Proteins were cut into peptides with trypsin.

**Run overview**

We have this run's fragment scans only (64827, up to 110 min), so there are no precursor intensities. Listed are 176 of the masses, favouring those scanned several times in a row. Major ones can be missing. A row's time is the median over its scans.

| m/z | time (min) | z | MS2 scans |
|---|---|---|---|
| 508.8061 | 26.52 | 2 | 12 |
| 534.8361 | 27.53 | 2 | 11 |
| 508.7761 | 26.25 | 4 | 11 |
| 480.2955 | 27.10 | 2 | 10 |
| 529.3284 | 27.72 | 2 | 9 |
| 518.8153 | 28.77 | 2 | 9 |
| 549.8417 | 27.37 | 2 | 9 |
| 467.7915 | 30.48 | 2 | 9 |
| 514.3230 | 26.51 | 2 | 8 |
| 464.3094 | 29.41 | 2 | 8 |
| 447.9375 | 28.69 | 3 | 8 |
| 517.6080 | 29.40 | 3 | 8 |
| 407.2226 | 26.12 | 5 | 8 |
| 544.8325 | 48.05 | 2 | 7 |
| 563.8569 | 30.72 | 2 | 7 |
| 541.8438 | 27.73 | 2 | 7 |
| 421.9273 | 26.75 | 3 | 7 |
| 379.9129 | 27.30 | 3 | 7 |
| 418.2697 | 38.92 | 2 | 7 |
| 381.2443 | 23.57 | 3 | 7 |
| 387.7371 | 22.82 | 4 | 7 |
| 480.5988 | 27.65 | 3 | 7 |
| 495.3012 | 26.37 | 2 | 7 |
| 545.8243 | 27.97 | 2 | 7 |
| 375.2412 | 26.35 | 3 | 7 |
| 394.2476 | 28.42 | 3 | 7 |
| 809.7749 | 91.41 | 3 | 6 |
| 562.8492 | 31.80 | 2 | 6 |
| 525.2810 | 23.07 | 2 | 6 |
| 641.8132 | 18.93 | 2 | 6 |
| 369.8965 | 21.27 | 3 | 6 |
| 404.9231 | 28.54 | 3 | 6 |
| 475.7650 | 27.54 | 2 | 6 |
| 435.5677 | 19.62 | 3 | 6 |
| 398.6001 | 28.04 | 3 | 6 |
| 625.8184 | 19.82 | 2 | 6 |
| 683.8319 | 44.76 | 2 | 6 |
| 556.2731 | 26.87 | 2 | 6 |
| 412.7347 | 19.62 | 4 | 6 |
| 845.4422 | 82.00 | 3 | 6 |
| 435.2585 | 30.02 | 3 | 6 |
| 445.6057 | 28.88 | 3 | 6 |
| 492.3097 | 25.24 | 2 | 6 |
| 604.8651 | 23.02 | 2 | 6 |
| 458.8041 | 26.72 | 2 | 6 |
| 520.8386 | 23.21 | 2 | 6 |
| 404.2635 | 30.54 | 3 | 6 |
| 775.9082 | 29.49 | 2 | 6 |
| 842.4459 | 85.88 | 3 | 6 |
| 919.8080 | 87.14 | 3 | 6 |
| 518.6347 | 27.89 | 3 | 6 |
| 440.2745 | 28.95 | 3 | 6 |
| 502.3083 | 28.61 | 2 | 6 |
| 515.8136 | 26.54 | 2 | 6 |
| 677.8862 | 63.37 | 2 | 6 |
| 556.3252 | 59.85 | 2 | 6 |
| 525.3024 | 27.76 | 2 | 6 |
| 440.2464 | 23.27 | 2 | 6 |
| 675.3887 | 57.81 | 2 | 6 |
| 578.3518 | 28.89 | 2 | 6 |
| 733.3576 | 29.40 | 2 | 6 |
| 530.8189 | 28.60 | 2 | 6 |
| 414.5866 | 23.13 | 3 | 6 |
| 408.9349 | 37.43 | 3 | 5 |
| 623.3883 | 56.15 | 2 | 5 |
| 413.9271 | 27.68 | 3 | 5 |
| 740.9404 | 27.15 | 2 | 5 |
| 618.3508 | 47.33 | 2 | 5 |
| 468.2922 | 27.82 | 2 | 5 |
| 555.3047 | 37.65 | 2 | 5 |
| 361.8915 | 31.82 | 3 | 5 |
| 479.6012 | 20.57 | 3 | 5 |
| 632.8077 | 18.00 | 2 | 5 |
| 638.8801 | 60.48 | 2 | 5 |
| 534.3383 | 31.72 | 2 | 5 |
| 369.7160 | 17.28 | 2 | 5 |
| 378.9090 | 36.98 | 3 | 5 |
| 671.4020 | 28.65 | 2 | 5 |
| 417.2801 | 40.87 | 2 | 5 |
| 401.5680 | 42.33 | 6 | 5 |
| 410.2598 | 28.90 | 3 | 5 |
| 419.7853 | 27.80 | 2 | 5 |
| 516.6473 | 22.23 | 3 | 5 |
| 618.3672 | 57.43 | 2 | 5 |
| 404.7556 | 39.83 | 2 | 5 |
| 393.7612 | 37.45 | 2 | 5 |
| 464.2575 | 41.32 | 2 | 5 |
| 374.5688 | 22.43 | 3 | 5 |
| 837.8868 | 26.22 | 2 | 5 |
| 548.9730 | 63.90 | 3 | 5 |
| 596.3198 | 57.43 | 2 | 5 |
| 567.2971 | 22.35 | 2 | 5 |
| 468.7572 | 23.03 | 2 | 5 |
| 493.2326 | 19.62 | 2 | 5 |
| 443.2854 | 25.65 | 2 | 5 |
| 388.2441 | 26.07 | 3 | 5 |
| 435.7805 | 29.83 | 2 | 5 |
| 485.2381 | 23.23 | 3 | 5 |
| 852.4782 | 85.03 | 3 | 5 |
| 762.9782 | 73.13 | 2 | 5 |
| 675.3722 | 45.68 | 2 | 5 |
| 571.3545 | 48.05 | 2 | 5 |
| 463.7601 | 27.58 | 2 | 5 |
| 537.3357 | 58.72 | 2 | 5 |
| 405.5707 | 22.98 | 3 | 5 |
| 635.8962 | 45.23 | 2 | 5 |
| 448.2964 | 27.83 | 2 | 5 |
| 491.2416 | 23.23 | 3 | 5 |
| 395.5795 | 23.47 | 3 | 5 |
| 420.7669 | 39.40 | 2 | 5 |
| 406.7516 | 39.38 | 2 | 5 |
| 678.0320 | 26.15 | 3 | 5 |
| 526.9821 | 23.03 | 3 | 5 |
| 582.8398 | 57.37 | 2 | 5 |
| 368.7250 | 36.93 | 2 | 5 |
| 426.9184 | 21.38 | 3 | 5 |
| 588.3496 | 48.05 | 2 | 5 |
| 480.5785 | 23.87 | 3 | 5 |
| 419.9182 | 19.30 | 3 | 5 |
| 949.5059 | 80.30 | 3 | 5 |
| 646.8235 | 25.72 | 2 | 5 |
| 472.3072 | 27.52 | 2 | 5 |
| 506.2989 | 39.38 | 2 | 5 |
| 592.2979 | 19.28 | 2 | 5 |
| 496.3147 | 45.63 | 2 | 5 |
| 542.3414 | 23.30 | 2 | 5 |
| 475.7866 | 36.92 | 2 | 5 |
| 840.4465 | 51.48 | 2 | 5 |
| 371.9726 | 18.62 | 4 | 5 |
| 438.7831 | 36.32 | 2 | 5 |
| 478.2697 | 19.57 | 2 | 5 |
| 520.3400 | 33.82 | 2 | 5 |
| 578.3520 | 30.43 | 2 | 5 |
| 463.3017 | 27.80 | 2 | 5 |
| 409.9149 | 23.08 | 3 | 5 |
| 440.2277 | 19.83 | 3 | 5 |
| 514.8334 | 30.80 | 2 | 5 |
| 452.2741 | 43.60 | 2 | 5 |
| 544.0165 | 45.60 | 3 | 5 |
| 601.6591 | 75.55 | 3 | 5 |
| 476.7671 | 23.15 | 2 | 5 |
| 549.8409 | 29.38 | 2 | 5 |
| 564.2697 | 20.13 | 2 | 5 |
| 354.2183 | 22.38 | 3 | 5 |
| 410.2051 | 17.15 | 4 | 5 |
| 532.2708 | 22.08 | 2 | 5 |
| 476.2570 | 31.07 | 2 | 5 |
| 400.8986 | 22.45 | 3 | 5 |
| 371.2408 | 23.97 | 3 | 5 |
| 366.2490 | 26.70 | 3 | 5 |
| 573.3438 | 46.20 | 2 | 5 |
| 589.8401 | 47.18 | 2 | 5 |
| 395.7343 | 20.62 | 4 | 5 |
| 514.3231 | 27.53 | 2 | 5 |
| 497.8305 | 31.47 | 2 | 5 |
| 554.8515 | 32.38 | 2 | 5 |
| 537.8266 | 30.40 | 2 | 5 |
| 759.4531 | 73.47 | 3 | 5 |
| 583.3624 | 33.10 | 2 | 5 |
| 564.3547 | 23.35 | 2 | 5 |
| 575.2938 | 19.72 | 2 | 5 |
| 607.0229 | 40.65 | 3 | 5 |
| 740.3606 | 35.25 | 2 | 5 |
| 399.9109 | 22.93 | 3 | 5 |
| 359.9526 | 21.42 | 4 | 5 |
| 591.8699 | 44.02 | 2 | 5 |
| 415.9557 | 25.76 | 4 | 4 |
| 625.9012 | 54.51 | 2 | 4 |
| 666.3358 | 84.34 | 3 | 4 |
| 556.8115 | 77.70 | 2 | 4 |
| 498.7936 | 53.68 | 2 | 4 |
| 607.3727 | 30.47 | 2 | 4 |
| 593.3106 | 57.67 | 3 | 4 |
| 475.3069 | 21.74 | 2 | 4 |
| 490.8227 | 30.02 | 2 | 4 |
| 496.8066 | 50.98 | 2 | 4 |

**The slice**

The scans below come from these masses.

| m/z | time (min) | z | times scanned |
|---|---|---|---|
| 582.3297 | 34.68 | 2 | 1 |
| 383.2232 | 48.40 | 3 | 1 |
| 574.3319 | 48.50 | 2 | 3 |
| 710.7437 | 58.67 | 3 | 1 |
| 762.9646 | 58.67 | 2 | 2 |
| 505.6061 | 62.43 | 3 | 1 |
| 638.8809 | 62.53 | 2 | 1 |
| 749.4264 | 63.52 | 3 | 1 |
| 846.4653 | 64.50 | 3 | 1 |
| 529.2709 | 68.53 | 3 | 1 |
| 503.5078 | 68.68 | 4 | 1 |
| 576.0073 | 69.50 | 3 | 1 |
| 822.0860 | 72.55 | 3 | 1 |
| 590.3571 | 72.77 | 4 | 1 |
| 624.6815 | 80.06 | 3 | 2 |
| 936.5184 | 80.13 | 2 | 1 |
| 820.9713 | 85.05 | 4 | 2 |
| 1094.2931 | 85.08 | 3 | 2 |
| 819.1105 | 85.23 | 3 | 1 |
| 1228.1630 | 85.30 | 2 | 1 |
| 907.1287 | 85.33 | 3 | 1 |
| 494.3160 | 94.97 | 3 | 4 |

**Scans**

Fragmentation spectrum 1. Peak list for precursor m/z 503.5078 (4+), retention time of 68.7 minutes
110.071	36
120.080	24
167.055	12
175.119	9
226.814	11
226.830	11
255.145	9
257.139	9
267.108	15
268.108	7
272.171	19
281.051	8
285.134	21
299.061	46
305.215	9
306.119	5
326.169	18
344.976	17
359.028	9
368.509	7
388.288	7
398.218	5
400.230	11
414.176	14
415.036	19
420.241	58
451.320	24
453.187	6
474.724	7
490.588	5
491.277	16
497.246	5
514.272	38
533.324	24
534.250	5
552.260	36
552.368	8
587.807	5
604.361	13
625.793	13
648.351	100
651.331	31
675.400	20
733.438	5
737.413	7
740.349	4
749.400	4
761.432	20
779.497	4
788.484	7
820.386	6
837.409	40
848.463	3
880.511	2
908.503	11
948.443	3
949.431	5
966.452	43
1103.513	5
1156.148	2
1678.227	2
Matched peaks: 110.071 immonium H | 120.080 immonium F | 175.119 y1 | 255.145 y2-NH3 | 257.139 internal-FH-CO | 267.108 internal-HE | 272.171 y2 | 285.134 internal-FH | 305.215 intact tag | 326.169 y5++ | 368.509 y8+++ | 398.218 internal-IFH | 400.230 y3 | 414.176 internal-FHE | 420.241 b1 | 453.187 internal-HEW | 474.724 y7-H2O++ | 497.246 y4-NH3 | 514.272 y4 | 533.324 b2 | 552.260 y8++ | 587.807 b7++ | 625.793 y9++ | 648.351 b3 | 651.331 y5 | 733.438 a4 | 761.432 b4 | 820.386 y6-NH3 | 837.409 y6 | 880.511 a5 | 908.503 b5 | 948.443 y7-H2O | 949.431 y7-NH3 | 966.452 y7 | 1103.513 y8
Top hit: (+304.21)-DLDIFHEWHNQPR [near certain, 99%]

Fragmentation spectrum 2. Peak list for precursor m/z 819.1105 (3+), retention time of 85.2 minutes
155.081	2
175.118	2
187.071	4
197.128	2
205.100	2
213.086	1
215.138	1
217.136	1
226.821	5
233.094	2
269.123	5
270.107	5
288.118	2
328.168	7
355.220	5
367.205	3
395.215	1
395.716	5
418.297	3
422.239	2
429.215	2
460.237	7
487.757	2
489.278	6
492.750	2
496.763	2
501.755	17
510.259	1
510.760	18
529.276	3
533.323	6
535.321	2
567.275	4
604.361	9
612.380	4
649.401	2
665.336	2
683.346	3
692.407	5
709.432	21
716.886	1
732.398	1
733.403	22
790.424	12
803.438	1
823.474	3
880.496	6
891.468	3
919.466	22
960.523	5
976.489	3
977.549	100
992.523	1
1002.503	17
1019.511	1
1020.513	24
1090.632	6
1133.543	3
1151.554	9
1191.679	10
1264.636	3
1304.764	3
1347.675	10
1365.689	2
Matched peaks: 155.081 internal-PG | 175.118 y1 | 187.071 internal-DA | 197.128 internal-LT-H2O | 205.100 internal-TM-CO | 215.138 internal-LT | 233.094 internal-TM | 269.123 internal-PGN | 270.107 internal-GET-H2O | 288.118 internal-GET | 355.220 y6++ | 418.297 b1 | 422.239 internal-PPNL | 489.278 y9++ | 533.323 b2 | 535.321 internal-PPNLL | 604.361 b3 | 612.380 y5 | 692.407 y6-NH3 | 709.432 y6 | 733.403 b4 | 790.424 b5 | 823.474 y7 | 880.496 y8 | 891.468 a6 | 919.466 b6 | 960.523 y9-NH3 | 977.549 y9 | 992.523 a7 | 1002.503 b7-H2O | 1019.511 y19++ | 1020.513 b7 | 1090.632 y10 | 1133.543 b8-H2O | 1151.554 b8 | 1191.679 y11 | 1264.636 b9 | 1304.764 y12 | 1347.675 b10-H2O | 1365.689 b10
Top hit: (+304.21)-LDAEGETMLTIPGNPPNLLR [near certain, 99%]

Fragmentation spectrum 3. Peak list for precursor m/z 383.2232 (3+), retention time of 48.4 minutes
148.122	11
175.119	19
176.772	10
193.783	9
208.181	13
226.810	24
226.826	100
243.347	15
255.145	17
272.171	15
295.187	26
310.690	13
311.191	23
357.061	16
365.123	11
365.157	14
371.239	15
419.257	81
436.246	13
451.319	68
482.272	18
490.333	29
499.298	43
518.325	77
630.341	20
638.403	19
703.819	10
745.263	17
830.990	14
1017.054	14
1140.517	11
Matched peaks: 175.119 y1 | 255.145 y2-NH3 | 272.171 y2 | 371.239 y3 | 419.257 b1 | 482.272 y4-NH3 | 490.333 a2 | 499.298 y4 | 518.325 b2 | 630.341 y5
Top hit: (+304.21)-NVMQVPR [near certain, 99%]

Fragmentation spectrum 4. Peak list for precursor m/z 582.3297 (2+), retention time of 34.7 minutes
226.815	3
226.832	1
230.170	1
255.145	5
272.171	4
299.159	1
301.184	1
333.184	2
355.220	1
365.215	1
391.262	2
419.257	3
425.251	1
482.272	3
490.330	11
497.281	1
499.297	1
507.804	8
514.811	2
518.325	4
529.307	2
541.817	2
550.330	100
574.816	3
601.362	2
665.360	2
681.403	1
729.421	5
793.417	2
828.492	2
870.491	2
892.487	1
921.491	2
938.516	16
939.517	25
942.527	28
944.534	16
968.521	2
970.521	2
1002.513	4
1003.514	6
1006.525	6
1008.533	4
Relative to scan 3, the neutral mass is about 16.00 Da heavier. The peaks in common include that scan's b1, b2, y2 and y4.
Matched peaks: 255.145 y2-NH3 | 272.171 y2 | 391.262 a1 | 419.257 b1 | 482.272 y4-NH3 | 490.330 a2 | 499.297 y4 | 518.325 b2 | 550.330 precursor-CH4SO++ | 601.362 b3-CH4SO | 665.360 b3 | 681.403 y6-CH4SO | 729.421 b4-CH4SO | 793.417 b4 | 828.492 b5-CH4SO | 892.487 b5
Top hit: (+304.21)-NVM(+15.99)QVPR [very likely, 90%]

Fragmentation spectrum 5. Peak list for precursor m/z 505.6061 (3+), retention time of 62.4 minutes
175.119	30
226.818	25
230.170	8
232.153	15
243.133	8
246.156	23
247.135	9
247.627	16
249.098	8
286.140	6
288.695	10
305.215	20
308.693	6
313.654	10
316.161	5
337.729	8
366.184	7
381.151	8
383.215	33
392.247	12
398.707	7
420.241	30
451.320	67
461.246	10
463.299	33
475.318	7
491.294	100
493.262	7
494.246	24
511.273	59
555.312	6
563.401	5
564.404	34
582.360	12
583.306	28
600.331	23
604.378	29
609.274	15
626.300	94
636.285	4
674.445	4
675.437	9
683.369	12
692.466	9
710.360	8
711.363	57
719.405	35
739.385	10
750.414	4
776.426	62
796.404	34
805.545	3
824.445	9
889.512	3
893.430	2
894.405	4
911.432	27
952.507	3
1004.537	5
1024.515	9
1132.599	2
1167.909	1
Matched peaks: 175.119 y1 | 246.156 y2 | 247.627 y4-NH3++ | 286.140 internal-LN(+0.98)G | 305.215 intact tag | 313.654 y5++ | 381.151 internal-DQH | 383.215 y3 | 398.707 y7++ | 463.299 a1 | 491.294 b1 | 493.262 y4-H2O | 494.246 y4-NH3 | 511.273 y4 | 604.378 b2 | 609.274 y5-NH3 | 626.300 y5 | 719.405 b3 | 739.385 y6 | 776.426 b4 | 796.404 y7 | 889.512 b5 | 893.430 y8-H2O | 894.405 y8-NH3 | 911.432 y8 | 1004.537 b6 | 1024.515 y9 | 1132.599 b7
Top hit: (+304.21)-WLN(+0.98)GIDQHAR [near certain, 99%]

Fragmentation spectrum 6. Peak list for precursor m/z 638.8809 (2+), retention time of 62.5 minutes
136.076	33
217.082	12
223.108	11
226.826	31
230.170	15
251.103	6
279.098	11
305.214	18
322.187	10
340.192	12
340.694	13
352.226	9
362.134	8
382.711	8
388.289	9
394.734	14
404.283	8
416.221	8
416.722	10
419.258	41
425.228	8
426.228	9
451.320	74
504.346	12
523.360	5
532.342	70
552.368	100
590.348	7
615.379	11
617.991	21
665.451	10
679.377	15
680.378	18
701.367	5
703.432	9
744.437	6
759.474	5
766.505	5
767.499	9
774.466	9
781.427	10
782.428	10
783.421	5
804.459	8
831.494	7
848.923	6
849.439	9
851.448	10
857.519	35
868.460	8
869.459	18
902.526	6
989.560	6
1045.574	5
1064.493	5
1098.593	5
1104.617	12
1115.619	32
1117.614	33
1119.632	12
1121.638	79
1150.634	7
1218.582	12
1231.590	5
Matched peaks: 305.214 intact tag | 590.348 b3 | 703.432 b4 | 744.437 y8 | 774.466 b5 | 831.494 b6 | 857.519 y9 | 902.526 b7 | 989.560 b8
Top hit: (+304.21)-DLGLAGASLR [very likely, 90%]

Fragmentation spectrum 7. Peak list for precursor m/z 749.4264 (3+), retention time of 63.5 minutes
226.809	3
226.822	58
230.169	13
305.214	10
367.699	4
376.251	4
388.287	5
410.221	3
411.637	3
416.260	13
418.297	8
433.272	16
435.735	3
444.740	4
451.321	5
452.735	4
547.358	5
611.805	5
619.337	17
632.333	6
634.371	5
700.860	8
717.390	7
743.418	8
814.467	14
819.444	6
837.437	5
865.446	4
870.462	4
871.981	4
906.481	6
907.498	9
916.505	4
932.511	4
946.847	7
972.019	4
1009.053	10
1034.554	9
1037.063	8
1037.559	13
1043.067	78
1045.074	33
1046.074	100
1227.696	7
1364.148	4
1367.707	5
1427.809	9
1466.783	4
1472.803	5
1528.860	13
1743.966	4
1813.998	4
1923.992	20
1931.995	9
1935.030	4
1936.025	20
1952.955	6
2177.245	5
Matched peaks: 305.214 intact tag | 416.260 y4 | 433.272 b1 | 619.337 b3 | 632.333 y6 | 743.418 precursor-H2O+++ | 814.467 y12++ | 819.444 b5 | 871.981 y13++ | 906.481 b6 | 907.498 y14++ | 1227.696 y8 | 1427.809 y10 | 1528.860 y11 | 1813.998 y14
Top hit: (+304.21)-QADVTSIYK(+304.21)SELGAR [near certain, 99%]

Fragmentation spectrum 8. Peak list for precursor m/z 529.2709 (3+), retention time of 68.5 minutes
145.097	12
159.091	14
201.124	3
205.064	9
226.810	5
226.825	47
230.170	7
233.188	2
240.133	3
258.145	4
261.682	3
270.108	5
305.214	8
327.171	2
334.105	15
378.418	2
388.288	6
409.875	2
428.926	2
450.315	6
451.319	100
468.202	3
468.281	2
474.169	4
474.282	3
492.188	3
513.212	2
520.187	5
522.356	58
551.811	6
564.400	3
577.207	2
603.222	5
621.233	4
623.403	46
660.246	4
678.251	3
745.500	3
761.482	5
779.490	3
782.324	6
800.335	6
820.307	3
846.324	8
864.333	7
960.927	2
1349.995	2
Matched peaks: 159.091 immonium W | 201.124 internal-VT | 205.064 b2 | 240.133 internal-GVT-H2O | 258.145 internal-GVT | 261.682 y2++ | 270.108 b3-CH4SO | 305.214 intact tag | 334.105 b3 | 451.319 y1 | 474.282 y6-H2O++ | 492.188 a4 | 520.187 b4 | 522.356 y2 | 603.222 b5-H2O | 621.233 b5 | 623.403 y3 | 761.482 y5-H2O | 779.490 y5 | 800.335 b7-CH4SO | 846.324 b7-H2O | 864.333 b7
Top hit: M(+15.99)GEWTWGVTAK(+304.21) [near certain, 99%]

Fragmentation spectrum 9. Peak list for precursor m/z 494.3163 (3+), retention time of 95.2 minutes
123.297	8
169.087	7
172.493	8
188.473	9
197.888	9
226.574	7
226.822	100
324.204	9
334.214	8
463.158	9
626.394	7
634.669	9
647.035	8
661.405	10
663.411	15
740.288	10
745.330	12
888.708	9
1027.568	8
Matched peaks: nothing assigned
Top hit: no confident match

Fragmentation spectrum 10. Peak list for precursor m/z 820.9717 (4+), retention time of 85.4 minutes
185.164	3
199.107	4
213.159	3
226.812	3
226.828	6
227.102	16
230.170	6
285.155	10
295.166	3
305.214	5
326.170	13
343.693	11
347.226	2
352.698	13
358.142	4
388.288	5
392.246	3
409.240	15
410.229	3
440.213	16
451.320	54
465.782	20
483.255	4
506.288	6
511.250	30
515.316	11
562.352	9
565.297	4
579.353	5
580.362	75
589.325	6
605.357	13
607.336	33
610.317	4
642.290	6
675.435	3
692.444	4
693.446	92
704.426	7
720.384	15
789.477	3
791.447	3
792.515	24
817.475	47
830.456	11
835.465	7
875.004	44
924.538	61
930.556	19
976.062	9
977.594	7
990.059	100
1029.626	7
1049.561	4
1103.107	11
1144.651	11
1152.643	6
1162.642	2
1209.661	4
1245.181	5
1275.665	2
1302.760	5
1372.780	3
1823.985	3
Matched peaks: 185.164 internal-LV-CO | 199.107 internal-TP | 213.159 internal-LV | 227.102 internal-PE | 285.155 internal-VNA | 305.214 intact tag | 326.170 internal-PEV | 347.226 y3++ | 358.142 internal-MPE | 392.246 b1 | 440.213 internal-PEVN | 451.320 y1 | 506.288 b2 | 511.250 internal-PEVNA | 562.352 y2-H2O | 580.362 y2 | 589.325 b3-H2O | 605.357 internal-DGK(+304.21) | 607.336 b3 | 610.317 internal-PEVNAV | 675.435 y3-H2O | 693.446 y3 | 704.426 internal-VDGK(+304.21) | 720.384 internal-DGK(+304.21)D | 789.477 a5 | 792.515 y4 | 817.475 b5 | 875.004 b11++ | 924.538 b12++ | 930.556 b6 | 977.594 y6 | 990.059 b13++ | 1029.626 b7 | 1103.107 b15++ | 1144.651 b8 | 1152.643 b16++ | 1209.661 b17++ | 1245.181 b18++ | 1302.760 y9
Top hit: (+304.21)-SNTPILVDGK(+304.21)DVMPEVNAVLEK(+304.21) [toss-up, 50%] or (+304.21)-SNTPIIVDGK(+304.21)DVMPEVNAVLEK(+304.21) [toss-up, 50%]

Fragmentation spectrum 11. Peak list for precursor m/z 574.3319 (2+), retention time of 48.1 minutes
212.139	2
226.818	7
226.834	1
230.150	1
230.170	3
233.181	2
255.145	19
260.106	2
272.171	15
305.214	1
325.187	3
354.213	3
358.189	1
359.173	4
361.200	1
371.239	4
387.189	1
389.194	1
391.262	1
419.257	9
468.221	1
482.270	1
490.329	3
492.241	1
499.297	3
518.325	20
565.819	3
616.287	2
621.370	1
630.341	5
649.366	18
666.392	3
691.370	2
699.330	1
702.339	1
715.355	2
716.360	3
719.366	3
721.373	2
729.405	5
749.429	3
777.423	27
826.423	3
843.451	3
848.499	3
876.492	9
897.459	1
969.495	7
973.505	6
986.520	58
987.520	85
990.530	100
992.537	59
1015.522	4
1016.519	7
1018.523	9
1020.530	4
The same neutral mass as scan 3, in a different charge state and at about the same time. The peaks in common include that scan's b1, b2, y2, y3, y4 and y5.
Matched peaks: 255.145 y2-NH3 | 272.171 y2 | 305.214 intact tag | 325.187 internal-QVP | 354.213 y3-NH3 | 359.173 internal-VMQ | 371.239 y3 | 391.262 a1 | 419.257 b1 | 482.270 y4-NH3 | 490.329 a2 | 499.297 y4 | 518.325 b2 | 565.819 precursor-NH3++ | 621.370 a3 | 630.341 y5 | 649.366 b3 | 729.405 y6 | 749.429 a4 | 777.423 b4 | 848.499 a5 | 876.492 b5
Top hit: (+304.21)-NVMQVPR [near certain, 99%]

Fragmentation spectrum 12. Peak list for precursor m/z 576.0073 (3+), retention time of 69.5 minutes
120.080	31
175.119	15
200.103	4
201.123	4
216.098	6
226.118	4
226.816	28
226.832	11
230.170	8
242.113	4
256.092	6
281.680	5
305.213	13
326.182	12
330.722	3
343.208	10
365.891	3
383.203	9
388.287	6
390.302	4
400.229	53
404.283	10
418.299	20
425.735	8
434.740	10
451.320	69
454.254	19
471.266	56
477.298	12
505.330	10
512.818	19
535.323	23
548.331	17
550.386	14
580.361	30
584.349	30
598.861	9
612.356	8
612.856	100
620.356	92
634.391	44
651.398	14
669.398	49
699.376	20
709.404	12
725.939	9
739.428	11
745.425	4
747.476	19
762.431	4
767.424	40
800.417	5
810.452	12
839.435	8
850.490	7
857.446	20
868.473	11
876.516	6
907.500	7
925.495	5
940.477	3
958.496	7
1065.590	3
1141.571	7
Matched peaks: 305.213 intact tag | 404.283 b1 | 451.320 y1 | 535.323 b2 | 550.386 y2 | 634.391 b3 | 747.476 b4 | 850.490 y5 | 876.516 b5
Top hit: (+304.21)-VMVLEN(+0.98)GQVK(+304.21) [very likely, 85%] or something unlisted [long shot, 15%]

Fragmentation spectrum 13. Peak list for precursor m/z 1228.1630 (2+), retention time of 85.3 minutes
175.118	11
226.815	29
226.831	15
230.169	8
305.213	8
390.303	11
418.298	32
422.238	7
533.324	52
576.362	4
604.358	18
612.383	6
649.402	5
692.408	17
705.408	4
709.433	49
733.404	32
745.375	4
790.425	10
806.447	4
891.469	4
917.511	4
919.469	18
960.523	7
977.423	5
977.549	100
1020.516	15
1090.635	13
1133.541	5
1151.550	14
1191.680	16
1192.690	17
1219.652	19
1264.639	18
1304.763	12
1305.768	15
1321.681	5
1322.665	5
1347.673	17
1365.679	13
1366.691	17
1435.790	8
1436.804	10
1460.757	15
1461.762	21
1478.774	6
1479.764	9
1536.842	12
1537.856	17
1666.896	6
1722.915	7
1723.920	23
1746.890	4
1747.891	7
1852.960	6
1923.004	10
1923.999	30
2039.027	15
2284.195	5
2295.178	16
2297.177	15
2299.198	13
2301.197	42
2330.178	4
The same neutral mass as scan 2, in a different charge state and at about the same time. The peaks in common include scan 2's b10, y1, y5, y6, y9, y10, y11 and y12.
Matched peaks: 175.118 y1 | 305.213 intact tag | 390.303 a1 | 418.298 b1 | 422.238 internal-PPNL | 533.324 b2 | 576.362 a3 | 604.358 b3 | 612.383 y5 | 692.408 y6-NH3 | 705.408 a4 | 709.433 y6 | 733.404 b4 | 790.425 b5 | 806.447 y7-NH3 | 891.469 a6 | 919.469 b6 | 960.523 y9-NH3 | 977.549 y9 | 1020.516 b7 | 1090.635 y10 | 1133.541 b8-H2O | 1151.550 b8 | 1191.680 y11 | 1192.690 y11 iso1 | 1219.652 precursor-NH3++ | 1264.639 b9 | 1304.763 y12 | 1305.768 y12 iso1 | 1347.673 b10-H2O | 1365.679 b10 | 1366.691 b10 iso1 | 1435.790 y13 | 1436.804 y13 iso1 | 1460.757 b11-H2O | 1461.762 b11-H2O iso1 | 1478.774 b11 | 1479.764 b11 iso1 | 1536.842 y14 | 1537.856 y14 iso1 | 1722.915 y16 | 1746.890 b14 | 1747.891 b14 iso1 | 1923.004 y18
Top hit: (+304.21)-LDAEGETMLTIPGNPPNLLR [near certain, 99%]

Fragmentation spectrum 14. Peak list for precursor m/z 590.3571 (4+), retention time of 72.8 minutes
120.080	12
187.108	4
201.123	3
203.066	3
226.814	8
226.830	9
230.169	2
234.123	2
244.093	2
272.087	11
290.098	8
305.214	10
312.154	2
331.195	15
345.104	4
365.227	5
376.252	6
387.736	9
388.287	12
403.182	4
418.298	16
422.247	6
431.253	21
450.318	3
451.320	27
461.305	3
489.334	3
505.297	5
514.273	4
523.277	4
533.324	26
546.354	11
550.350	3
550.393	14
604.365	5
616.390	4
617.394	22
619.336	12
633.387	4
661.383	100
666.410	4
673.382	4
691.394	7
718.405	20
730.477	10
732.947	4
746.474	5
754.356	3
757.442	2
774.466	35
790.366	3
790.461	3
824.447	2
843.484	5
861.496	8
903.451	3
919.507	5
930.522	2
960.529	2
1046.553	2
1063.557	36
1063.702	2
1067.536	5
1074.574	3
Matched peaks: 305.214 intact tag | 376.252 b1 | 451.320 y1 | 489.334 b2 | 604.365 b3 | 666.410 y3 | 673.382 b4-H2O | 691.394 b4 | 732.947 b8++ | 790.461 b5 | 919.507 b6
Top hit: (+304.21)-ALDSVELK(+304.21)VENTK(+304.21) [very likely, 90%]

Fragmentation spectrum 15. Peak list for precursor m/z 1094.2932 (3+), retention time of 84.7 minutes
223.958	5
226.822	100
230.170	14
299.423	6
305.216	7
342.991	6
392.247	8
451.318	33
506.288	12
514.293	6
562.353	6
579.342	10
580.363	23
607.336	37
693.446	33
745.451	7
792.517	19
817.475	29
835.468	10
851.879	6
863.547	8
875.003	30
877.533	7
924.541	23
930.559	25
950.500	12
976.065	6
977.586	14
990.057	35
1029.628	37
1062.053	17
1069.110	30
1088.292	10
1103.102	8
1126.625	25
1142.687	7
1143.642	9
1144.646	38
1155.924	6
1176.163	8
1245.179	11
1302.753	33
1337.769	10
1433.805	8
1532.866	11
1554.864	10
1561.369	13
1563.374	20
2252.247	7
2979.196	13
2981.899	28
Matched peaks: 305.216 intact tag | 392.247 b1 | 451.318 y1 | 506.288 b2 | 562.353 y2-H2O | 579.342 a3 | 580.363 y2 | 607.336 b3 | 693.446 y3 | 792.517 y4 | 817.475 b5 | 863.547 y5 | 875.003 b11++ | 924.541 b12++ | 930.559 b6 | 977.586 y6 | 990.057 b13++ | 1029.628 b7 | 1069.110 y14++ | 1088.292 precursor-H2O+++ | 1103.102 b15++ | 1126.625 y15++ | 1143.642 b16-H2O++ | 1144.646 b8 | 1176.163 y16++ | 1245.179 b18++ | 1302.753 y9 | 1337.769 y19++ | 1433.805 y10 | 1532.866 y11 | 2252.247 y15
Top hit: (+304.21)-SNTPILVDGK(+304.21)DVMPEVNAVLEK(+304.21) [toss-up, 50%] or (+304.21)-SNTPIIVDGK(+304.21)DVMPEVNAVLEK(+304.21) [toss-up, 50%]

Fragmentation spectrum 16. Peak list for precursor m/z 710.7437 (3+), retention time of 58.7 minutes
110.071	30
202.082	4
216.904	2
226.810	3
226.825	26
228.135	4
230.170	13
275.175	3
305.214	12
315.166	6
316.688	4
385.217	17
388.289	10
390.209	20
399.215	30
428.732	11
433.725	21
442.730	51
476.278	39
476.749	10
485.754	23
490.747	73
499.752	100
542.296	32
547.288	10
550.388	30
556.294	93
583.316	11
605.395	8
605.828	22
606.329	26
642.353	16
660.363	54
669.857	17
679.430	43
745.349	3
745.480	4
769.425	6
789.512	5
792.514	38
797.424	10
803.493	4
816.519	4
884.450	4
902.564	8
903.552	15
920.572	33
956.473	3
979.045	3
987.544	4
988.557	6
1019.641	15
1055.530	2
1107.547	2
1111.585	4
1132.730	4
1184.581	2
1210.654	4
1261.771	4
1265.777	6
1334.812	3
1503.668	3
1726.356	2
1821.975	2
Matched peaks: 110.071 immonium H | 202.082 internal-SN | 228.135 internal-NL | 305.214 intact tag | 315.166 internal-SNL | 390.209 b5-H2O++ | 399.215 b5++ | 433.725 b6-H2O++ | 442.730 b6++ | 476.278 b2 | 490.747 b7-H2O++ | 499.752 b7++ | 547.288 b8-H2O++ | 550.388 y2 | 556.294 b8++ | 605.828 b9++ | 606.329 b9++ iso1 | 642.353 b4-H2O | 660.363 b4 | 669.857 b10++ | 679.430 y3 | 769.425 a5 | 792.514 y4 | 797.424 b5 | 803.493 internal-QIEK(+304.21) | 884.450 b6 | 902.564 y5-H2O | 903.552 y5-NH3 | 920.572 y5 | 1019.641 y6 | 1111.585 b8 | 1132.730 y7 | 1210.654 b9
Top hit: (+304.21)-GNPSHSNLVQIEK(+304.21)V [near certain, 99%]
Looks chimeric with: (+304.21)-EVVIAGPK(+304.21) (2+, m/z 710.95): 605.395 y3 | 745.480 b4 | 789.512 y5 | 816.519 b5

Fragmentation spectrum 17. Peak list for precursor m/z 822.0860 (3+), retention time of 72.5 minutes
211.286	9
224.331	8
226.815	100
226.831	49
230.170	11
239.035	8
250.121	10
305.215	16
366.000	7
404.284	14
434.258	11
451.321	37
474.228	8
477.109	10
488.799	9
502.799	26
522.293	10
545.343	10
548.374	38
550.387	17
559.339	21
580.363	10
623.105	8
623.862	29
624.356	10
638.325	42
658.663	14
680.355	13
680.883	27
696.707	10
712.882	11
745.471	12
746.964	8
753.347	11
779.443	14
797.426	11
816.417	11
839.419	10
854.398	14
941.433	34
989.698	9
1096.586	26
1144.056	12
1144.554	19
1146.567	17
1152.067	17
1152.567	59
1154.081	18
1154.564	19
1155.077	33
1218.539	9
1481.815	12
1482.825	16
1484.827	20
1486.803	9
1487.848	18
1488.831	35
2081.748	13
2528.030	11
Matched peaks: 305.215 intact tag | 474.228 y5-NH3 | 502.799 b6++ | 559.339 b7++ | 623.862 b8++ | 638.325 y6 | 680.883 b9++ | 753.347 y7 | 797.426 b11-NH3++ | 816.417 precursor-NH3+++ | 854.398 y8 | 941.433 y9 | 1218.539 y11
Top hit: (+304.21)-IRGELMIENYSTDFSGATR [very likely, 90%]

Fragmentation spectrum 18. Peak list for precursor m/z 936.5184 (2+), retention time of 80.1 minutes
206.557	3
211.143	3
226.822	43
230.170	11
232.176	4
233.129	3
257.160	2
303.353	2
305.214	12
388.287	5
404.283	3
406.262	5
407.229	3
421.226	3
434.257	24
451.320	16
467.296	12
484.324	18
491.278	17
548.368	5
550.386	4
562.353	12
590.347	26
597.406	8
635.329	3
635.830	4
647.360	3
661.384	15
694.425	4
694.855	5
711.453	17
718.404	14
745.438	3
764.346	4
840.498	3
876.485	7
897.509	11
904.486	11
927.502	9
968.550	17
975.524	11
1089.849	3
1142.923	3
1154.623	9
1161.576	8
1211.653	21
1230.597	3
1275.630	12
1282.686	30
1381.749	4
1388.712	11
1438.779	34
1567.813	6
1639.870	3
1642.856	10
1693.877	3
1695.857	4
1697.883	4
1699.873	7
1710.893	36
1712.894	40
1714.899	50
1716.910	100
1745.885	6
Matched peaks: 211.143 internal-LP | 257.160 y2-NH3 | 305.214 intact tag | 406.262 a1 | 434.257 b1 | 467.296 y4-NH3 | 484.324 y4 | 491.278 b2 | 562.353 a3 | 590.347 b3 | 597.406 y5 | 661.384 b4 | 694.425 y6-NH3 | 711.453 y6 | 718.404 b5 | 840.498 y7 | 876.485 a6 | 897.509 y8 | 904.486 b6 | 927.502 precursor-H2O++ | 968.550 y9 | 975.524 b7 | 1154.623 y10 | 1161.576 b9 | 1211.653 y11 | 1275.630 b10 | 1282.686 y12 | 1381.749 y13 | 1388.712 b11 | 1438.779 y14
Top hit: (+304.21)-EGVAGWAGENLPLVR [near certain, 99%]

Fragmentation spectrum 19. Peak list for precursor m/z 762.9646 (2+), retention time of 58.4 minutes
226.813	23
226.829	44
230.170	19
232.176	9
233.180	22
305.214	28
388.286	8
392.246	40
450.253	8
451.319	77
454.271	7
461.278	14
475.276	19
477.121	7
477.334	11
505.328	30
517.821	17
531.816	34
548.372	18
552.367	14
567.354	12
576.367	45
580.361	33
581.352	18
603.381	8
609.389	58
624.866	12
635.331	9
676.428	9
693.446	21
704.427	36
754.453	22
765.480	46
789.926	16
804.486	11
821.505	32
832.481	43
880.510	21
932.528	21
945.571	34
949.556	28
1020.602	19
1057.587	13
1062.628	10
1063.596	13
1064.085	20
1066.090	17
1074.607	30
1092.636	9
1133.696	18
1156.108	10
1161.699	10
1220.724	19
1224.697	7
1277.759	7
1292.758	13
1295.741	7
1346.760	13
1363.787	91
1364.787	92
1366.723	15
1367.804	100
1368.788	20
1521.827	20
Matched peaks: 305.214 intact tag | 392.246 b1 | 451.319 y1 | 477.334 a2 | 505.328 b2 | 548.372 a3 | 567.354 y7++ | 576.367 b3 | 580.361 y2 | 676.428 y3-NH3 | 693.446 y3 | 704.427 b4 | 754.453 precursor-NH3++ | 804.486 y4-NH3 | 821.505 y4 | 832.481 b5 | 932.528 y5-NH3 | 945.571 b6 | 949.556 y5 | 1020.602 y6 | 1057.587 b7-NH3 | 1074.607 b7 | 1133.696 y7
Top hit: (+304.21)-SIAQQLEK(+304.21) [near certain, 99%]

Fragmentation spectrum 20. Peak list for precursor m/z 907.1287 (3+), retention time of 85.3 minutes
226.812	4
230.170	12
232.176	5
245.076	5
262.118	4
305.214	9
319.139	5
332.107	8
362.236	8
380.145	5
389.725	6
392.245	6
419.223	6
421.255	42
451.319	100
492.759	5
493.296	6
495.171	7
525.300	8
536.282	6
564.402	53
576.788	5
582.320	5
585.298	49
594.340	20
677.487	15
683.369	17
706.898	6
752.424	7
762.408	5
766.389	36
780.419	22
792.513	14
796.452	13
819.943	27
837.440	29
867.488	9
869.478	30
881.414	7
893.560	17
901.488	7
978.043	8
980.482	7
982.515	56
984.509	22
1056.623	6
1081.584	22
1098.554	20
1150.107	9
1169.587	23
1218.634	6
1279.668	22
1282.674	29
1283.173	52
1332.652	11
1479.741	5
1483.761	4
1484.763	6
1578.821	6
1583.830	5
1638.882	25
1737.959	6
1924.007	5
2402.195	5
Matched peaks: 305.214 intact tag | 319.139 internal-GFN | 332.107 internal-SDE | 380.145 internal-YTD | 392.245 b1 | 451.319 y1 | 493.296 b2 | 495.171 internal-YSDE | 564.402 y2 | 594.340 b3 | 677.487 y3 | 752.424 a4 | 762.408 b4-H2O | 780.419 b4 | 792.513 y4 | 837.440 b5 | 893.560 y5 | 984.509 b6 | 1056.623 y6 | 1098.554 b7 | 1169.587 b8 | 1282.674 y8-H2O | 1332.652 b9
Top hit: (+304.21)-STTWGFNAYSDEYTDLIK(+304.21) [near certain, 99%]
Looks chimeric with: (+304.21)-GYGTLADVPEK(+304.21)VDMVDVFR (3+, m/z 907.16): 421.255 y3 | 525.300 b2 | 536.282 y4 | 582.320 b3 | 683.369 b4 | 766.389 y6 | 796.452 b5 | 867.488 b6 | 881.414 y7 | 980.482 y8 | 982.515 b7 | 1081.584 b8 | 1638.882 y11 | 1737.959 y12 | 1924.007 y14

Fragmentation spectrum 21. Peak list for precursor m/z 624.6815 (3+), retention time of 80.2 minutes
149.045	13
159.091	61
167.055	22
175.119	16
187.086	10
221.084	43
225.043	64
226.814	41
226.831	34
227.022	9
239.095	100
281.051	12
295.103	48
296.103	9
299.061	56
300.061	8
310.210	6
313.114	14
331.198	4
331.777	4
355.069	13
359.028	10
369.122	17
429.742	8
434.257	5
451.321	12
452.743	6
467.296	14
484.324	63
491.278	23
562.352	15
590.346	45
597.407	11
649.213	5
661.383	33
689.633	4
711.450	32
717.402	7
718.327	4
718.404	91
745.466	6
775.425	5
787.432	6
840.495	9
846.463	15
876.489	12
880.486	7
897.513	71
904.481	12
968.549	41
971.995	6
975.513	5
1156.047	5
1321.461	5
Same neutral mass as scan 18, at another charge and at about the same time. The peaks in common include that scan's b6, b7, y4, y5, y6, y7, y8 and y9.
Matched peaks: 159.091 immonium W | 175.119 y1 | 310.210 internal-PLV | 434.257 b1 | 467.296 y4-NH3 | 484.324 y4 | 491.278 b2 | 562.352 a3 | 590.346 b3 | 597.407 y5 | 661.383 b4 | 711.450 y6 | 718.404 b5 | 840.495 y7 | 876.489 a6 | 880.486 y8-NH3 | 897.513 y8 | 904.481 b6 | 968.549 y9 | 975.513 b7
Top hit: (+304.21)-EGVAGWAGENLPLVR [near certain, 99%]

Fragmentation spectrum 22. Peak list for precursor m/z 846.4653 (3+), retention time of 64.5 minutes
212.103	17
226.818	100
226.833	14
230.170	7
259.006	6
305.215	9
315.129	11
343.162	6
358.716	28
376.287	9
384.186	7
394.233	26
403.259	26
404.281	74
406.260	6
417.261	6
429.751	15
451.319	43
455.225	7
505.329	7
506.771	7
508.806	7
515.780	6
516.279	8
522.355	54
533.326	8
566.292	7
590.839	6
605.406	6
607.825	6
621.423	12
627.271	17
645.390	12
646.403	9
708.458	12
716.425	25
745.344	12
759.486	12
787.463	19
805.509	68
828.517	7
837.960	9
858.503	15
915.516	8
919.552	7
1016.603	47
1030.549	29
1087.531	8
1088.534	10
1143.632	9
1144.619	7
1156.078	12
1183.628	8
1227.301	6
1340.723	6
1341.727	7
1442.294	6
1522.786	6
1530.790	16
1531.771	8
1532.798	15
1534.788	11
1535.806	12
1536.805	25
Matched peaks: 212.103 internal-PN | 305.215 intact tag | 315.129 internal-AAGD | 343.162 internal-GDLG | 376.287 a1 | 384.186 internal-PSGAA | 403.259 y5++ | 404.281 b1 | 451.319 y1 | 455.225 internal-PSGAAA | 505.329 y2-NH3 | 508.806 y7++ | 522.355 y2 | 566.292 internal-PNPSVA | 621.423 y3 | 645.390 b4 | 708.458 y4 | 716.425 b5 | 787.463 b6 | 805.509 y5 | 858.503 b7 | 915.516 b8 | 919.552 y6 | 1016.603 y7 | 1030.549 b9 | 1143.632 b10 | 1340.723 b13-H2O | 1341.727 b13-H2O iso1
Top hit: (+304.21)-VPSGAAAGDLGGTYPNPSVAK(+304.21) [near certain, 99%]

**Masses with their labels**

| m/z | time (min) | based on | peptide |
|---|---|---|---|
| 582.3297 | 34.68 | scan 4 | (+304.21)-NVM(+15.99)QVPR |
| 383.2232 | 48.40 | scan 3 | (+304.21)-NVMQVPR |
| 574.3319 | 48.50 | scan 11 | (+304.21)-NVMQVPR |
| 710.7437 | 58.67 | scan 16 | (+304.21)-GNPSHSNLVQIEK(+304.21)V |
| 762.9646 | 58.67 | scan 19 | (+304.21)-SIAQQLEK(+304.21) |
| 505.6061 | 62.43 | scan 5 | (+304.21)-WLN(+0.98)GIDQHAR |
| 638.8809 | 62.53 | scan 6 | (+304.21)-DLGLAGASLR |
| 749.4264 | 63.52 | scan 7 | (+304.21)-QADVTSIYK(+304.21)SELGAR |
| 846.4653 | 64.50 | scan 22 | (+304.21)-VPSGAAAGDLGGTYPNPSVAK(+304.21) |
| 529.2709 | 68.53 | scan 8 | M(+15.99)GEWTWGVTAK(+304.21) |
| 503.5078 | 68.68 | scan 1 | (+304.21)-DLDIFHEWHNQPR |
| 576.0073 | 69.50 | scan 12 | (+304.21)-VMVLEN(+0.98)GQVK(+304.21) |
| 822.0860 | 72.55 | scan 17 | (+304.21)-IRGELMIENYSTDFSGATR |
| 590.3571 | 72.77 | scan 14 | (+304.21)-ALDSVELK(+304.21)VENTK(+304.21) |
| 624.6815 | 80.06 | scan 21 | (+304.21)-EGVAGWAGENLPLVR |
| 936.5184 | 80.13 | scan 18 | (+304.21)-EGVAGWAGENLPLVR |
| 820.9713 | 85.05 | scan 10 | (+304.21)-SNTPILVDGK(+304.21)DVMPEVNAVLEK(+304.21) (I or L uncertain) |
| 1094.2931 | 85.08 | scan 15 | (+304.21)-SNTPILVDGK(+304.21)DVMPEVNAVLEK(+304.21) (I or L uncertain) |
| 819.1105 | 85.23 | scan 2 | (+304.21)-LDAEGETMLTIPGNPPNLLR |
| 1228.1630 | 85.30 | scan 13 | (+304.21)-LDAEGETMLTIPGNPPNLLR |
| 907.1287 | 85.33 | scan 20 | (+304.21)-STTWGFNAYSDEYTDLIK(+304.21) |
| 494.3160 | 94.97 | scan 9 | unknown |